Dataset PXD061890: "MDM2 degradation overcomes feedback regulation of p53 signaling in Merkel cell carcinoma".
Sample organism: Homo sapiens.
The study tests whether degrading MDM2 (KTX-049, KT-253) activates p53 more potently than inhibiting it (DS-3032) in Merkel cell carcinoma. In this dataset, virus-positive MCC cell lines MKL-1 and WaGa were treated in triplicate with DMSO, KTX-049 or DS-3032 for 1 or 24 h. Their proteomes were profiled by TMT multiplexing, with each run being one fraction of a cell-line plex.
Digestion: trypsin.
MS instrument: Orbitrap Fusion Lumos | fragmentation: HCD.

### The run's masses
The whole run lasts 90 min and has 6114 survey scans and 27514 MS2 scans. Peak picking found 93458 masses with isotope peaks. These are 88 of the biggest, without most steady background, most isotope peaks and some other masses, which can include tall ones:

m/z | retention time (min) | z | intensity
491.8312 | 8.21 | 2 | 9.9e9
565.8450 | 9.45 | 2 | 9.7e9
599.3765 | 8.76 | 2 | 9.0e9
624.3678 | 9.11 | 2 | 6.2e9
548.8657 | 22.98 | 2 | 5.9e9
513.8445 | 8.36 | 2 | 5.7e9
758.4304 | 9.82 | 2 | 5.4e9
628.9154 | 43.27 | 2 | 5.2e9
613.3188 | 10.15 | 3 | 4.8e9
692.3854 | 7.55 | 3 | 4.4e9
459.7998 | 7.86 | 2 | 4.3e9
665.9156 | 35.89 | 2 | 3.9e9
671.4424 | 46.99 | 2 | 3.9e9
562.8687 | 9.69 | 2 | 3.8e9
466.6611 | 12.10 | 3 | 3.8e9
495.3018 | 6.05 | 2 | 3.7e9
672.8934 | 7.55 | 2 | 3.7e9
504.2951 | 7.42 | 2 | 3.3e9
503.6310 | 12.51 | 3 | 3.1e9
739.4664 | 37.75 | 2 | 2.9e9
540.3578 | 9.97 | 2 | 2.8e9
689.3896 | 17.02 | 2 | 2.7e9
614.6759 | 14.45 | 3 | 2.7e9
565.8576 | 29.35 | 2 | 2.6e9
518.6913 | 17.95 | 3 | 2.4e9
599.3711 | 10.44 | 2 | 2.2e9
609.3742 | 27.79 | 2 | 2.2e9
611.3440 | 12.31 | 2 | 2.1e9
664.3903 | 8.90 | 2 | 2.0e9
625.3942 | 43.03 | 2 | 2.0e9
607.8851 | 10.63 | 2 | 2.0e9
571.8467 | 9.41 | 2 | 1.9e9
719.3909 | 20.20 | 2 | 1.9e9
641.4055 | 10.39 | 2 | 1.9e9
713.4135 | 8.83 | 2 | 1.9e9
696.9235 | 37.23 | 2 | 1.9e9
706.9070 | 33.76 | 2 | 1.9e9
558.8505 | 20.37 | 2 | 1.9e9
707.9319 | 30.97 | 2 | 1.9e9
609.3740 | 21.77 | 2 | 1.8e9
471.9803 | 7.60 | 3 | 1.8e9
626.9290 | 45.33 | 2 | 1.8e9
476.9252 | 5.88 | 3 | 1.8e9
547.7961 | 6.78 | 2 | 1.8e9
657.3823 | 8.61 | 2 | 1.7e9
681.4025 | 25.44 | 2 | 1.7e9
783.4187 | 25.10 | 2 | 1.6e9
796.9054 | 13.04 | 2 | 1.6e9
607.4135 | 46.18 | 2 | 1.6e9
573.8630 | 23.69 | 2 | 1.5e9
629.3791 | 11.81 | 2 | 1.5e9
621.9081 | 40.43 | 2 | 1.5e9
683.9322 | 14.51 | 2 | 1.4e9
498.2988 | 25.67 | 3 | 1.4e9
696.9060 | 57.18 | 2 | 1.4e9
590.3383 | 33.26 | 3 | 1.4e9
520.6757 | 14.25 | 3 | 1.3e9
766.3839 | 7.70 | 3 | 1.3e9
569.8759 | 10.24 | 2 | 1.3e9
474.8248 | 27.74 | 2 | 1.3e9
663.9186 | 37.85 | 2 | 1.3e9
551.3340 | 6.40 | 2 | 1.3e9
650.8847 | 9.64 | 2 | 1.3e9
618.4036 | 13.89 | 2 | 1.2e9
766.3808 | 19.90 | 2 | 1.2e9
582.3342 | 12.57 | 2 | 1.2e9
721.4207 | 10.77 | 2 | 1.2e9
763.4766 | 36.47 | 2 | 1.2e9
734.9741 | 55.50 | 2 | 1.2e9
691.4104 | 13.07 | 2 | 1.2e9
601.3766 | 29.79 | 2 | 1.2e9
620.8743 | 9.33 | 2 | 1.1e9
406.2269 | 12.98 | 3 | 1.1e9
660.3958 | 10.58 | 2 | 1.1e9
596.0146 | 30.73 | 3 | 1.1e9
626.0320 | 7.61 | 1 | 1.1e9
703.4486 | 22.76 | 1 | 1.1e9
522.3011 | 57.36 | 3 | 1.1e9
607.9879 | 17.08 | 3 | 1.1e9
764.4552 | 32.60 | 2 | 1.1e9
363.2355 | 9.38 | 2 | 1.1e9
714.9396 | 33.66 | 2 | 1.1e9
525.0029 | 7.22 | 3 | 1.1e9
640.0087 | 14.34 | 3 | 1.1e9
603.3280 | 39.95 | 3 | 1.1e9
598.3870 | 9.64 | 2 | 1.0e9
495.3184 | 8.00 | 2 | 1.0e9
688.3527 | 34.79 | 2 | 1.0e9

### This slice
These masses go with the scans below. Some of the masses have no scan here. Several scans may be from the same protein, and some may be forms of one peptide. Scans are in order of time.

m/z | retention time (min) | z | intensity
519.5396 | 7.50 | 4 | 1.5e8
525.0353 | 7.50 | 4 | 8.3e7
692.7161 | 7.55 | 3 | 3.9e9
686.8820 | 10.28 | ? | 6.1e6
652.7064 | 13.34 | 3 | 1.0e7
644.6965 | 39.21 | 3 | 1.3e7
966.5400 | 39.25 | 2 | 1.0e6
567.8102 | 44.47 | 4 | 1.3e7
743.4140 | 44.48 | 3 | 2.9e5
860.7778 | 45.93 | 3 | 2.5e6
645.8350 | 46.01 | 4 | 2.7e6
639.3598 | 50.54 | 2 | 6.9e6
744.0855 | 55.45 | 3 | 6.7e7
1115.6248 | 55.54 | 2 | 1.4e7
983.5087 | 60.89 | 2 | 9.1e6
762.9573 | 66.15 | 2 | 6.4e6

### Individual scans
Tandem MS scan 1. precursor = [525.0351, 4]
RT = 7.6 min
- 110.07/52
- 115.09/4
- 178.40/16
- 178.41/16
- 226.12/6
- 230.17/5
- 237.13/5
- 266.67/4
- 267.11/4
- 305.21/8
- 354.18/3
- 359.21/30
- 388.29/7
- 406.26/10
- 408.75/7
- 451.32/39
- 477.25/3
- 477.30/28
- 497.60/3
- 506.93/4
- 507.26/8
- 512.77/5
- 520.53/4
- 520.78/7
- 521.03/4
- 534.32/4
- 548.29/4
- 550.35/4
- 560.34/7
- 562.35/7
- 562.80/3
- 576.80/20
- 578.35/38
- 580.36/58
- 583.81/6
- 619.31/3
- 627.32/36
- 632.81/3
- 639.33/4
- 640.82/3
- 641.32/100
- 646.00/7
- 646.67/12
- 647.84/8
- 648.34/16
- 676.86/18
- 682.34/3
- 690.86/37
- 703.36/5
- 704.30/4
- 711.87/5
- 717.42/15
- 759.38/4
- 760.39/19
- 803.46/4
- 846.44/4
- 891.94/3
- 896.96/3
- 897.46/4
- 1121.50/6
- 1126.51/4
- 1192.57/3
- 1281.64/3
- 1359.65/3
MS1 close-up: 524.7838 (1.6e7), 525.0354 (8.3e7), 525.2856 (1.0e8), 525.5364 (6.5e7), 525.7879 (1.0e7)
Annotated peaks: 110.07 H immonium | 226.12 internal PQ | 237.13 internal VH | 267.11 internal HE | 305.21 intact tag | 354.18 internal PQQ | 359.21 y3 2+ | 406.26 b1 | 408.75 y4 2+ | 451.32 y1 | 477.30 b2 | 507.26 y10 3+ | 520.53 p-H2O 4+ | 520.78 p-NH3 4+ | 521.03 p-NH3 4+ 13C | 548.29 y6 2+ | 550.35 a3 | 560.34 b3-H2O | 562.35 y2-H2O | 578.35 b3 | 580.36 y2 | 583.81 y7 2+ | 639.33 y8-NH3 2+ | 647.84 y8 2+ | 703.36 y9-NH3 2+ | 704.30 internal PQQAQE[Cation:Na] | 711.87 y9 2+ | 717.42 y3 | 759.38 b11 2+ | 760.39 y10 2+ | 803.46 b5 | 846.44 y12 2+ | 1281.64 b9
Interpretation: [TMTpro]-TATPQQAQEVHEK[TMTpro] with a sodium ion in place of a proton (+21.982 Da) (unlocalised)
Confidence in the match: high, 90%
Source protein: Triosephosphate isomerase (TPI1, P60174)

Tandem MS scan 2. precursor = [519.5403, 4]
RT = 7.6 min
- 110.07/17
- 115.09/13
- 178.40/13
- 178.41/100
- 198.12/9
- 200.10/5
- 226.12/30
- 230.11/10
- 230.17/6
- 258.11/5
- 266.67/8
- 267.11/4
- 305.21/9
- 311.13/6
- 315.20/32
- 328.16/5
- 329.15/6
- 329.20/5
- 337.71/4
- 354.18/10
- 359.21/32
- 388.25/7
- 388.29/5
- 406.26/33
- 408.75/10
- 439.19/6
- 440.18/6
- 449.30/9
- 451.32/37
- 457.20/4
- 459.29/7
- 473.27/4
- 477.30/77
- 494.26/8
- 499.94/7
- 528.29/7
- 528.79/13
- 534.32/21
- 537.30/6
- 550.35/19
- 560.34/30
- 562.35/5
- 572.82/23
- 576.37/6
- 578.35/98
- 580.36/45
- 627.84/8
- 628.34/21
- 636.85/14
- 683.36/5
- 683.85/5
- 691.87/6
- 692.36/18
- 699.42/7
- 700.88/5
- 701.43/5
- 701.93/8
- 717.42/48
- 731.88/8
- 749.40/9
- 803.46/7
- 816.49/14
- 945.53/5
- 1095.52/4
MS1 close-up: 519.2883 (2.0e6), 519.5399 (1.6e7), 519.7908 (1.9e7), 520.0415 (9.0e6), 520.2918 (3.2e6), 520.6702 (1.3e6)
Against scan 1, this peptide measures about 21.98 Da lighter. The peaks in common include scan 1's b2, b3, b5, y1, y2, y3, y3 2+ and y4 2+. Moved by the same mass, divided by the ion's charge: that scan's y6 2+ to 537.30, y7 2+ to 572.82, y8 2+ to 636.85, y9 2+ to 700.88, y10 2+ to 749.40.
Annotated peaks: 110.07 H immonium | 198.12 internal PQ-CO | 200.10 internal QA | 226.12 internal PQ | 230.11 internal QE-CO | 258.11 internal QE | 267.11 internal HE | 305.21 intact tag | 311.13 internal AQE-H2O | 328.16 internal QQA | 329.15 internal AQE | 354.18 internal PQQ | 359.21 y3 2+ | 406.26 b1 | 408.75 y4 2+ | 449.30 a2 | 451.32 y1 | 457.20 internal QAQE | 459.29 b2-H2O | 473.27 y5 2+ | 477.30 b2 | 499.94 y10 3+ | 528.29 y6-H2O 2+ | 528.79 y6-NH3 2+ | 537.30 y6 2+ | 550.35 a3 | 560.34 b3-H2O | 562.35 y2-H2O | 572.82 y7 2+ | 578.35 b3 | 580.36 y2 | 627.84 y8-H2O 2+ | 628.34 y8-NH3 2+ | 636.85 y8 2+ | 691.87 y9-H2O 2+ | 692.36 y9-NH3 2+ | 700.88 y9 2+ | 717.42 y3 | 749.40 y10 2+ | 803.46 b5 | 816.49 y4 | 945.53 y5
Interpretation: [TMTpro]-TATPQQAQEVHEK[TMTpro]
Confidence in the match: very high, 99%
Source protein: Triosephosphate isomerase (TPI1, P60174)

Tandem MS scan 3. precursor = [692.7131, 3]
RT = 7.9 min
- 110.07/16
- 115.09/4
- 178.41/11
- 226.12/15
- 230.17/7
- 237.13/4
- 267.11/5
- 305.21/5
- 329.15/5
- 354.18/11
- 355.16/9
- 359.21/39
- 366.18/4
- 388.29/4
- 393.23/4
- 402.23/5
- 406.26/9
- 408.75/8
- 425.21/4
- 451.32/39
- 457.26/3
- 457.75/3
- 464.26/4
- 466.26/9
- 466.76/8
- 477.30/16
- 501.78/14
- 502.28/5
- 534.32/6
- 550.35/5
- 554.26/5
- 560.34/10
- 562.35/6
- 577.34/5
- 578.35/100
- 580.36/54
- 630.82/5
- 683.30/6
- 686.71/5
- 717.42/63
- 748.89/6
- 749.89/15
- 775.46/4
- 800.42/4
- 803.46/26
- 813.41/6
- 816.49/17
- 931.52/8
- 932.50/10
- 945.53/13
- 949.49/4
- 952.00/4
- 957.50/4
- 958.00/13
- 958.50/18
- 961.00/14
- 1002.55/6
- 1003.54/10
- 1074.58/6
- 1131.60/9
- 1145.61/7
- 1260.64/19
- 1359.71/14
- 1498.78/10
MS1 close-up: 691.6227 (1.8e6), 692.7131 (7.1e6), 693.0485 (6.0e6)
Against scan 2, this peptide measures about 0.99 Da heavier. Shared peaks include that scan's b5, y1, y2, y3, y3 2+, y4, y4 2+ and y5. Shifted by that mass, divided by the ion's charge: scan 2's y10 2+ to 749.89.
Annotated peaks: 110.07 H immonium | 226.12 internal PQ | 237.13 internal VH | 267.11 internal HE | 305.21 intact tag | 329.15 internal QAQ[Deamidated] | 354.18 internal PQQ | 359.21 y3 2+ | 366.18 internal EVH | 406.26 b1 | 408.75 y4 2+ | 425.21 internal PQQA | 451.32 y1 | 464.26 y5-H2O 2+ | 477.30 b2 | 550.35 a3 | 554.26 internal PQQAQ[Deamidated] | 560.34 b3-H2O | 562.35 y2-H2O | 578.35 b3 | 580.36 y2 | 683.30 internal PQQAQ[Deamidated]E | 686.71 p-H2O 3+ | 717.42 y3 | 748.89 b11 2+ | 749.89 y10 2+ | 775.46 a5 | 800.42 y11 2+ | 803.46 b5 | 813.41 b12 2+ | 816.49 y4 | 931.52 b6 | 945.53 y5 | 1002.55 b7 | 1074.58 y6 | 1131.60 b8 | 1145.61 y7 | 1260.64 b9 | 1359.71 b10 | 1498.78 y10
Interpretation: [TMTpro]-TATPQQAQ[Deamidated]EVHEK[TMTpro]
Confidence in the match: very high, 99%
Source protein: Triosephosphate isomerase (TPI1, P60174)

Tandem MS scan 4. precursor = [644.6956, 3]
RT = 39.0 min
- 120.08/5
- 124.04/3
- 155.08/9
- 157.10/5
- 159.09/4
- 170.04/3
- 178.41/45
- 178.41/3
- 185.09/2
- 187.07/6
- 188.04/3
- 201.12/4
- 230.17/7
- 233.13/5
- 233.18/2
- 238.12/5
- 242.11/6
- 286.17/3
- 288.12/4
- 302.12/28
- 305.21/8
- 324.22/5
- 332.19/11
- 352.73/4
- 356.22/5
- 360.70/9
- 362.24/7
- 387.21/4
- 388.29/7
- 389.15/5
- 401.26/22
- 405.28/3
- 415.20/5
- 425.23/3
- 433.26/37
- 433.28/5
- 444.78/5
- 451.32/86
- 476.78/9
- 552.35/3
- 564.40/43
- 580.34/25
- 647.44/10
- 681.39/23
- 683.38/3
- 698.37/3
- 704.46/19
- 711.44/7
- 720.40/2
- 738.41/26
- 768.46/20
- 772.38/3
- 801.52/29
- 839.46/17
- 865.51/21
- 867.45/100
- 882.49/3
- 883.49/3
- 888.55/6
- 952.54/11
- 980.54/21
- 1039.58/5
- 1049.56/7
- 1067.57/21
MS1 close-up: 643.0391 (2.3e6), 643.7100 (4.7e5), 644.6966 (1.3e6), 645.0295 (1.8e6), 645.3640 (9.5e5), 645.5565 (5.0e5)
Annotated peaks: 120.08 F immonium | 155.08 internal PG | 157.10 internal SP-CO | 185.09 internal SP | 187.07 internal GE | 201.12 internal IS | 242.11 internal SPG | 288.12 internal TGE | 302.12 internal PGM[Oxidation] | 305.21 intact tag | 324.22 y3-CH4SO 2+ | 356.22 y3 2+ | 362.24 b1 | 389.15 internal SPGM[Oxidation] | 401.26 y5-CH4SO 2+ | 405.28 a2 | 415.20 internal PGM[Oxidation]I | 433.26 y5 2+ | 433.28 b2 | 444.78 y6-CH4SO 2+ | 451.32 y1 | 476.78 y6 2+ | 552.35 a3 | 564.40 y2 | 580.34 b3 | 647.44 y3-CH4SO | 681.39 b4 | 704.46 y4-CH4SO | 711.44 y3 | 720.40 b5-H2O | 738.41 b5 | 768.46 y4 | 801.52 y5-CH4SO | 839.46 a6 | 865.51 y5 | 867.45 b6 | 888.55 y6-CH4SO | 952.54 y6 | 980.54 b7 | 1039.58 a8 | 1049.56 b8-H2O | 1067.57 b8
Interpretation: [TMTpro]-GAFTGEISPGM[Oxidation]IK[TMTpro]
Confidence in the match: very high, 99%
Source protein: Triosephosphate isomerase (TPI1, P60174)

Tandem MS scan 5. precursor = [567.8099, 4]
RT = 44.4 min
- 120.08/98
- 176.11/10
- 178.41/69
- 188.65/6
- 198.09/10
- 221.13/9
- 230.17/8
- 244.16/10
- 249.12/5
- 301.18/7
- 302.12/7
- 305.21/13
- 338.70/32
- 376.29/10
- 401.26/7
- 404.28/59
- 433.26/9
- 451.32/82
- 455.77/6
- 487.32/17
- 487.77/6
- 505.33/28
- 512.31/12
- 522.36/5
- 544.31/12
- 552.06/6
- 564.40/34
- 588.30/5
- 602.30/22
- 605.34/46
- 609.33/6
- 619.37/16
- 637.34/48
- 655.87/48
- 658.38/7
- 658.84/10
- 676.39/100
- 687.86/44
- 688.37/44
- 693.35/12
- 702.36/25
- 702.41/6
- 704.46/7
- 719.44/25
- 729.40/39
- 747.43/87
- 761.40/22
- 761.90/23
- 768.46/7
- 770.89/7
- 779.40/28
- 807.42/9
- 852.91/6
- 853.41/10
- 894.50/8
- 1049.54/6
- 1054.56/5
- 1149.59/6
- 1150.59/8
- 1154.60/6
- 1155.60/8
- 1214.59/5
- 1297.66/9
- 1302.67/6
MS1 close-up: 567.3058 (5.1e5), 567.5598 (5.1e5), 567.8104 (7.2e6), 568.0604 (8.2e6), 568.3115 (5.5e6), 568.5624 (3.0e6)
Annotated peaks: nothing assigned
Interpretation: unknown

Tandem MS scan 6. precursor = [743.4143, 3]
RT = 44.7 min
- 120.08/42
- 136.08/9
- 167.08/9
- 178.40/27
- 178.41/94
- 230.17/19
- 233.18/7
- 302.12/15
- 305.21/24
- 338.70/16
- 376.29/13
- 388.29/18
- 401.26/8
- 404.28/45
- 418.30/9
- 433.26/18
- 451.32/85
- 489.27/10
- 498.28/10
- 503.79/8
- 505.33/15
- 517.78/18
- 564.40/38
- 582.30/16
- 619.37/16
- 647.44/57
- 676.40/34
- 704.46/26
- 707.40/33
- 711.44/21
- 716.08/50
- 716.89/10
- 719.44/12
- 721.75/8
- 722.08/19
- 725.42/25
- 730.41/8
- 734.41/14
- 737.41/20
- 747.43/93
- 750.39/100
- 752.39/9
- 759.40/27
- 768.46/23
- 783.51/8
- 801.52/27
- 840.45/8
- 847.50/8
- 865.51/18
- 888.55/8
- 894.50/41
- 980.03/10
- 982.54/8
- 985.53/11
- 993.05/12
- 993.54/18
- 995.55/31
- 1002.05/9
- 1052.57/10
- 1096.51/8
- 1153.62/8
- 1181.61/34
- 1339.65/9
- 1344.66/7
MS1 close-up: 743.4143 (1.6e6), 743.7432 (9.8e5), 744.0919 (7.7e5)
Compared with scan 4, this peptide measures about 296.16 Da heavier. Shared peaks include that scan's y1, y2, y3, y4, y5 and y5 2+.
Annotated peaks: 120.08 F immonium | 167.08 internal S[Dehydrated]P | 302.12 internal PGM[Oxidation] | 305.21 intact tag | 376.29 a1 | 401.26 y5-CH4SO 2+ | 404.28 b1 | 433.26 y5 2+ | 451.32 y1 | 505.33 b2 | 564.40 y2 | 619.37 b3 | 647.44 y3-CH4SO | 676.40 b4 | 704.46 y4-CH4SO | 711.44 y3 | 719.44 a5 | 722.08 p-CH4SO 3+ | 730.41 b5-NH3 | 737.41 p-H2O 3+ | 747.43 b5 | 768.46 y4 | 801.52 y5-CH4SO | 865.51 y5 | 894.50 b6 | 995.55 b7 | 1052.57 b8 | 1153.62 a9 | 1181.61 b9
Interpretation: [TMTpro]-VTNGAFTGEIS[Dehydrated]PGM[Oxidation]IK[TMTpro]
Confidence in the match: moderate, 75%
Competing matches: [TMTpro]-VTNGAFTGE[Dehydrated]ISPGM[Oxidation]IK[TMTpro] (very low, 10%)
The fragments leave the site open.
Source protein: Triosephosphate isomerase (TPI1, P60174)

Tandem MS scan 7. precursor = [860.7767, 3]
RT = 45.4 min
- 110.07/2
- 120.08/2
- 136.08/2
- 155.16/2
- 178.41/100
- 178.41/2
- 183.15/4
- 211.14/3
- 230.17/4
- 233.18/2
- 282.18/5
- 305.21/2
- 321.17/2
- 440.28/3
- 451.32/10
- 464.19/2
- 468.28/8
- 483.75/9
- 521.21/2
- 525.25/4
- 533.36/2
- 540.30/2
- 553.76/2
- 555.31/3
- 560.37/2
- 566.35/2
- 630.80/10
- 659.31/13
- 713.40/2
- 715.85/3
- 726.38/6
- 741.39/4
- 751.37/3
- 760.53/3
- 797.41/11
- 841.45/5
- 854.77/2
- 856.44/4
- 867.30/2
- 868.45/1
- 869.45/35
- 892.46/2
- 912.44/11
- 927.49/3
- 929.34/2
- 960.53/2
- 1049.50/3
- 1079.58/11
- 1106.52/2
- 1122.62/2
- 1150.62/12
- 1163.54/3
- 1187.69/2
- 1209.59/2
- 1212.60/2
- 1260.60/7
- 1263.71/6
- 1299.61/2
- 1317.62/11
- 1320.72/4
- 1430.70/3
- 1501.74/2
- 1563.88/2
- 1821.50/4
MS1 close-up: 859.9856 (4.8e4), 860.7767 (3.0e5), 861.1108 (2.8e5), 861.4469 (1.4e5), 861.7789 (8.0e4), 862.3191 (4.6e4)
Annotated peaks: 110.07 H immonium | 136.08 Y immonium | 183.15 internal PL-CO | 211.14 internal PL | 282.18 internal APL | 305.21 intact tag | 440.28 a1 | 451.32 y1 | 464.19 internal PGGHD | 468.28 b1 | 525.25 y6 2+ | 553.76 y7 2+ | 555.31 b2 | 566.35 y2 | 630.80 y9 2+ | 659.31 y10 2+ | 713.40 a3 | 715.85 y11 2+ | 726.38 y3 | 741.39 b3 | 751.37 y12 2+ | 797.41 y4 | 841.45 a5 | 854.77 p-H2O 3+ | 856.44 y14 2+ | 869.45 b5 | 892.46 b15 2+ | 912.44 y5 | 1049.50 y6 | 1079.58 b7 | 1106.52 y7 | 1122.62 a8 | 1150.62 b8 | 1163.54 y8 | 1260.60 y9 | 1263.71 b9 | 1299.61 y10-H2O | 1317.62 y10 | 1320.72 b10 | 1430.70 y11 | 1501.74 y12
Interpretation: [TMTpro]-YSWGAPLAIGPGGHDAC[Carbamidomethyl]DK[TMTpro]
Confidence in the match: very high, 99%
Source protein: MAP7 domain-containing protein 2 (MAP7D2, Q96T17)

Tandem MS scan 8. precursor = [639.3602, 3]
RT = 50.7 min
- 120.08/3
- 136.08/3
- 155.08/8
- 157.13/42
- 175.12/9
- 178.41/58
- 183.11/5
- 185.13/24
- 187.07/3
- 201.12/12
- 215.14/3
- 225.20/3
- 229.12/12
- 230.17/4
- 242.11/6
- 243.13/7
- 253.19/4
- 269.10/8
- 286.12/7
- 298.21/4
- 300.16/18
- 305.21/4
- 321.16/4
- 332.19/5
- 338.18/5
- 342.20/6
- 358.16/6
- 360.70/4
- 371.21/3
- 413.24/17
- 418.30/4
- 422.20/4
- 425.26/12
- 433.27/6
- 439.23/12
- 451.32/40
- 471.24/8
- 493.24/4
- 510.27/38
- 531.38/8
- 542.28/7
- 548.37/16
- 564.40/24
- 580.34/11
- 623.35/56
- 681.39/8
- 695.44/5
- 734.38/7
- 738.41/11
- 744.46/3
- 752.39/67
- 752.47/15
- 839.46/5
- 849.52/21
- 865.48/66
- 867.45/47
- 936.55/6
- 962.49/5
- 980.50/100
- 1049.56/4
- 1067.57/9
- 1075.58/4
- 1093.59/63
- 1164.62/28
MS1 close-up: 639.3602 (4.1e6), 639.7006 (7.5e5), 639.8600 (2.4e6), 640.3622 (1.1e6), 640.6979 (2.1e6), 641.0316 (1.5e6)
Compared with scan 4, this peptide measures about 16.01 Da lighter. The peaks in common include that scan's b2, b3, b4, b5, b6, b8, y1 and y2. Moved by the same mass, divided by the ion's charge: scan 4's y3 to 695.44, y4 to 752.47, y5 to 849.52, y5 2+ to 425.26, y6 to 936.55.
Annotated peaks: 120.08 F immonium | 242.11 internal SPG | 286.12 internal PGM | 300.16 internal GEI | 305.21 intact tag | 425.26 y5 2+ | 433.27 b2 | 451.32 y1 | 564.40 y2 | 580.34 b3 | 681.39 b4 | 695.44 y3 | 738.41 b5 | 752.47 y4 | 839.46 a6 | 849.52 y5 | 867.45 b6 | 936.55 y6 | 1049.56 b8-H2O | 1067.57 b8 | 1164.62 b9
Interpretation: [TMTpro]-GAFTGEISPGMIK[TMTpro]
Confidence in the match: high, 90%
Source protein: Triosephosphate isomerase (TPI1, P60174)

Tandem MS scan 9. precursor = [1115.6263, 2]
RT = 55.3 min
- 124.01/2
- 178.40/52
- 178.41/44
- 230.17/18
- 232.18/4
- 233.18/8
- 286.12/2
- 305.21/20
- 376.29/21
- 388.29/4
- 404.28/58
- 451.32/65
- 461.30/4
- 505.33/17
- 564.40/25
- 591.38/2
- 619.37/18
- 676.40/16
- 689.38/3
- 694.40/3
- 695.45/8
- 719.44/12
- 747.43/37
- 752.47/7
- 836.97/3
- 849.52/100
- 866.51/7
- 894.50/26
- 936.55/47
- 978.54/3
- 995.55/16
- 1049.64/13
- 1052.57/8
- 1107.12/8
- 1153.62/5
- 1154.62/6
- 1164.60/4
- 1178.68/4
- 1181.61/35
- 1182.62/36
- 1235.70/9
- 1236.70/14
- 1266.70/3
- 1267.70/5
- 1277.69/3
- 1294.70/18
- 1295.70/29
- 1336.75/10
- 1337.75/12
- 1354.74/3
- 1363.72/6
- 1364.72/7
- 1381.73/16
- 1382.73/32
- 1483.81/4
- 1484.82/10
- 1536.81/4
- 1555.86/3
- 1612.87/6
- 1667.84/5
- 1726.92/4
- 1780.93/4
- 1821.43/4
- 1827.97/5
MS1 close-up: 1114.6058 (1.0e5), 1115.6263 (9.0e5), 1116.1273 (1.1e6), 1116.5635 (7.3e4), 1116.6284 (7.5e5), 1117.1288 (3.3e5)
Relative to scan 8, the neutral mass is about 314.18 Da heavier. The peaks in common include scan 8's y1, y2, y3, y4, y5 and y6. Shifted by that mass: that scan's b3 to 894.50 (b6 here), b4 to 995.55 (b7 here), b5 to 1052.57 (b8 here), b6 to 1181.61 (b9 here), b8 to 1381.73 (b11 here).
Annotated peaks: 286.12 internal PGM | 305.21 intact tag | 376.29 a1 | 404.28 b1 | 451.32 y1 | 505.33 b2 | 564.40 y2 | 591.38 a3 | 619.37 b3 | 676.40 b4 | 695.45 y3 | 719.44 a5 | 747.43 b5 | 752.47 y4 | 849.52 y5 | 866.51 a6 | 894.50 b6 | 936.55 y6 | 995.55 b7 | 1049.64 y7 | 1052.57 b8 | 1107.12 p-NH3 2+ | 1153.62 a9 | 1154.62 a9 13C | 1164.60 b9-NH3 | 1178.68 y8 | 1181.61 b9 | 1182.62 b9 13C | 1235.70 y9 | 1266.70 a10 | 1294.70 b10 | 1336.75 y10 | 1337.75 y10 13C | 1363.72 b11-H2O | 1364.72 b11-H2O 13C | 1381.73 b11 | 1483.81 y11
Interpretation: [TMTpro]-VTNGAFTGEISPGMIK[TMTpro]
Confidence in the match: very high, 99%
Source protein: Triosephosphate isomerase (TPI1, P60174)

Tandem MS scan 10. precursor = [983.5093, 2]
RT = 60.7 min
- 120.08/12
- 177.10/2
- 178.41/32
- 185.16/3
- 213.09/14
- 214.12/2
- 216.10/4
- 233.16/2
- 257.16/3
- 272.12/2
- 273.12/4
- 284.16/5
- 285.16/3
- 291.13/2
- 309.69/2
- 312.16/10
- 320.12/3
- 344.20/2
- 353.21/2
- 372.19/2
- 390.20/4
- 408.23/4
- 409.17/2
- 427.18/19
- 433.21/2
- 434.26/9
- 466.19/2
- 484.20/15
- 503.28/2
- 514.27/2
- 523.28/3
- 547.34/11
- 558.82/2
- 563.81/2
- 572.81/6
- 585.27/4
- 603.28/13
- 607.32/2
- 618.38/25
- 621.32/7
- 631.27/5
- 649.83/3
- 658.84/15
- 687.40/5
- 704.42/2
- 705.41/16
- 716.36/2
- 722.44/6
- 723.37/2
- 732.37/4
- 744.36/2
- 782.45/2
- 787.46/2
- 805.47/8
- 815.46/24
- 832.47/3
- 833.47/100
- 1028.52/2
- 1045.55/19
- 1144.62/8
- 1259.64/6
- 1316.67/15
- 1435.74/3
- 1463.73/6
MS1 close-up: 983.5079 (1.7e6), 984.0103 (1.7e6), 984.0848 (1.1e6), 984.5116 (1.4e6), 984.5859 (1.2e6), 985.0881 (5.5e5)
Annotated peaks: 120.08 F immonium | 213.09 internal PD | 214.12 internal VGG | 216.10 y3-H2O | 272.12 internal VDG | 273.12 y4-H2O | 285.16 internal VGGA | 291.13 y4 | 312.16 internal PDV | 320.12 internal DGF | 372.19 y5-H2O | 390.20 y5 | 427.18 internal PDVD | 433.21 internal DGFL | 434.26 b1 | 484.20 internal PDVDG | 503.28 y6 | 547.34 b2 | 618.38 b3 | 631.27 internal PDVDGF | 687.40 b4-H2O | 705.41 b4 | 805.47 a5 | 815.46 b5-H2O | 833.47 b5 | 1028.52 b7-NH3 | 1045.55 b7 | 1144.62 b8 | 1259.64 b9 | 1316.67 b10 | 1435.74 a11 | 1463.73 b11
Interpretation: [TMTpro]-ELASQPDVDGFLVGGAS
Confidence in the match: very high, 99%
Source protein: Triosephosphate isomerase (TPI1, P60174)

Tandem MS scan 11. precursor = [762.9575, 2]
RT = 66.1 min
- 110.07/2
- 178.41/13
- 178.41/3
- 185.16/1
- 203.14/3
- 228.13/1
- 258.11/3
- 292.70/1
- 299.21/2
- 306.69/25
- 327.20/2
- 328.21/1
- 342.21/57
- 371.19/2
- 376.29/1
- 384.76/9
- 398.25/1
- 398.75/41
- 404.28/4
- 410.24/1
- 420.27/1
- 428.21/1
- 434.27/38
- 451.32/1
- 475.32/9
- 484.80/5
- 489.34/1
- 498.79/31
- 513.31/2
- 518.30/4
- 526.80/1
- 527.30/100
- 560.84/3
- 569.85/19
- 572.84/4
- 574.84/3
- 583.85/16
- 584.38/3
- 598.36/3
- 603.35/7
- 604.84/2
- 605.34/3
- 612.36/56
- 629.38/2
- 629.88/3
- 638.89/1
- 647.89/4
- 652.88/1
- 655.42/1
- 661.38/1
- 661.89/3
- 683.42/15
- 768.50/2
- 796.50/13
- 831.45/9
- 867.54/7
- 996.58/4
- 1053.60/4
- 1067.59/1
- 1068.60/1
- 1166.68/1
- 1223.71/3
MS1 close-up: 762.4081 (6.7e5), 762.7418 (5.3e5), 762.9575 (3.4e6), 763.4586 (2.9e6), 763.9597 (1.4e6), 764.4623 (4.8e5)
Annotated peaks: 110.07 H immonium | 203.14 y2 | 228.13 internal GLG | 258.11 internal AEG | 327.20 internal GLGV | 371.19 internal LAEG | 376.29 a1 | 404.28 b1 | 434.27 b6 2+ | 475.32 b2 | 498.79 b7 2+ | 518.30 b8-H2O 2+ | 527.30 b8 2+ | 574.84 b9-H2O 2+ | 583.85 b9 2+ | 584.38 a3 | 603.35 b10-H2O 2+ | 612.36 b10 2+ | 652.88 b11-H2O 2+ | 655.42 a4 | 661.89 b11 2+ | 683.42 b4 | 768.50 a5 | 796.50 b5 | 867.54 b6 | 996.58 b7 | 1053.60 b8 | 1166.68 b9 | 1223.71 b10
Interpretation: [TMTpro]-VAHALAEGLGVIA
Confidence in the match: very high, 99%
Source protein: Triosephosphate isomerase (TPI1, P60174)

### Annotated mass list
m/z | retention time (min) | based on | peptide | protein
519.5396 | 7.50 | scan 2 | [TMTpro]-TATPQQAQEVHEK[TMTpro] | TPI1
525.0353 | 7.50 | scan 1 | [TMTpro]-TATPQQAQEVHEK[TMTpro] plus a sodium ion in place of a proton (+21.982 Da), site not determined | TPI1
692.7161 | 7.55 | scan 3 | [TMTpro]-TATPQQAQ[Deamidated]EVHEK[TMTpro] | TPI1
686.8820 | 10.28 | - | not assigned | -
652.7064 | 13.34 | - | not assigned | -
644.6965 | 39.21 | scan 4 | [TMTpro]-GAFTGEISPGM[Oxidation]IK[TMTpro] | TPI1
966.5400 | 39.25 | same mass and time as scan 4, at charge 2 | [TMTpro]-GAFTGEISPGM[Oxidation]IK[TMTpro] | TPI1
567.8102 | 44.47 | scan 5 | not assigned | -
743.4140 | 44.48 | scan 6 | [TMTpro]-VTNGAFTGEIS[Dehydrated]PGM[Oxidation]IK[TMTpro] (site uncertain) | TPI1
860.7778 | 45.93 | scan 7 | [TMTpro]-YSWGAPLAIGPGGHDAC[Carbamidomethyl]DK[TMTpro] | MAP7D2
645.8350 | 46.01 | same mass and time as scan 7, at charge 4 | [TMTpro]-YSWGAPLAIGPGGHDAC[Carbamidomethyl]DK[TMTpro] | MAP7D2
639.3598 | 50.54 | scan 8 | [TMTpro]-GAFTGEISPGMIK[TMTpro] | TPI1
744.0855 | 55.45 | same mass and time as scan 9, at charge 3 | [TMTpro]-VTNGAFTGEISPGMIK[TMTpro] | TPI1
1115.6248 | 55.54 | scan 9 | [TMTpro]-VTNGAFTGEISPGMIK[TMTpro] | TPI1
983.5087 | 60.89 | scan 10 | [TMTpro]-ELASQPDVDGFLVGGAS | TPI1
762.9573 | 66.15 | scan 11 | [TMTpro]-VAHALAEGLGVIA | TPI1

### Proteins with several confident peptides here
- Scans 1, 2, 3, 4, 6, 8, 9, 10 and 11: 5 peptides of Triosephosphate isomerase (TPI1, P60174). These scans cover residues 70-85, 114-126, 176-188 and 220-236 of its 249 residues.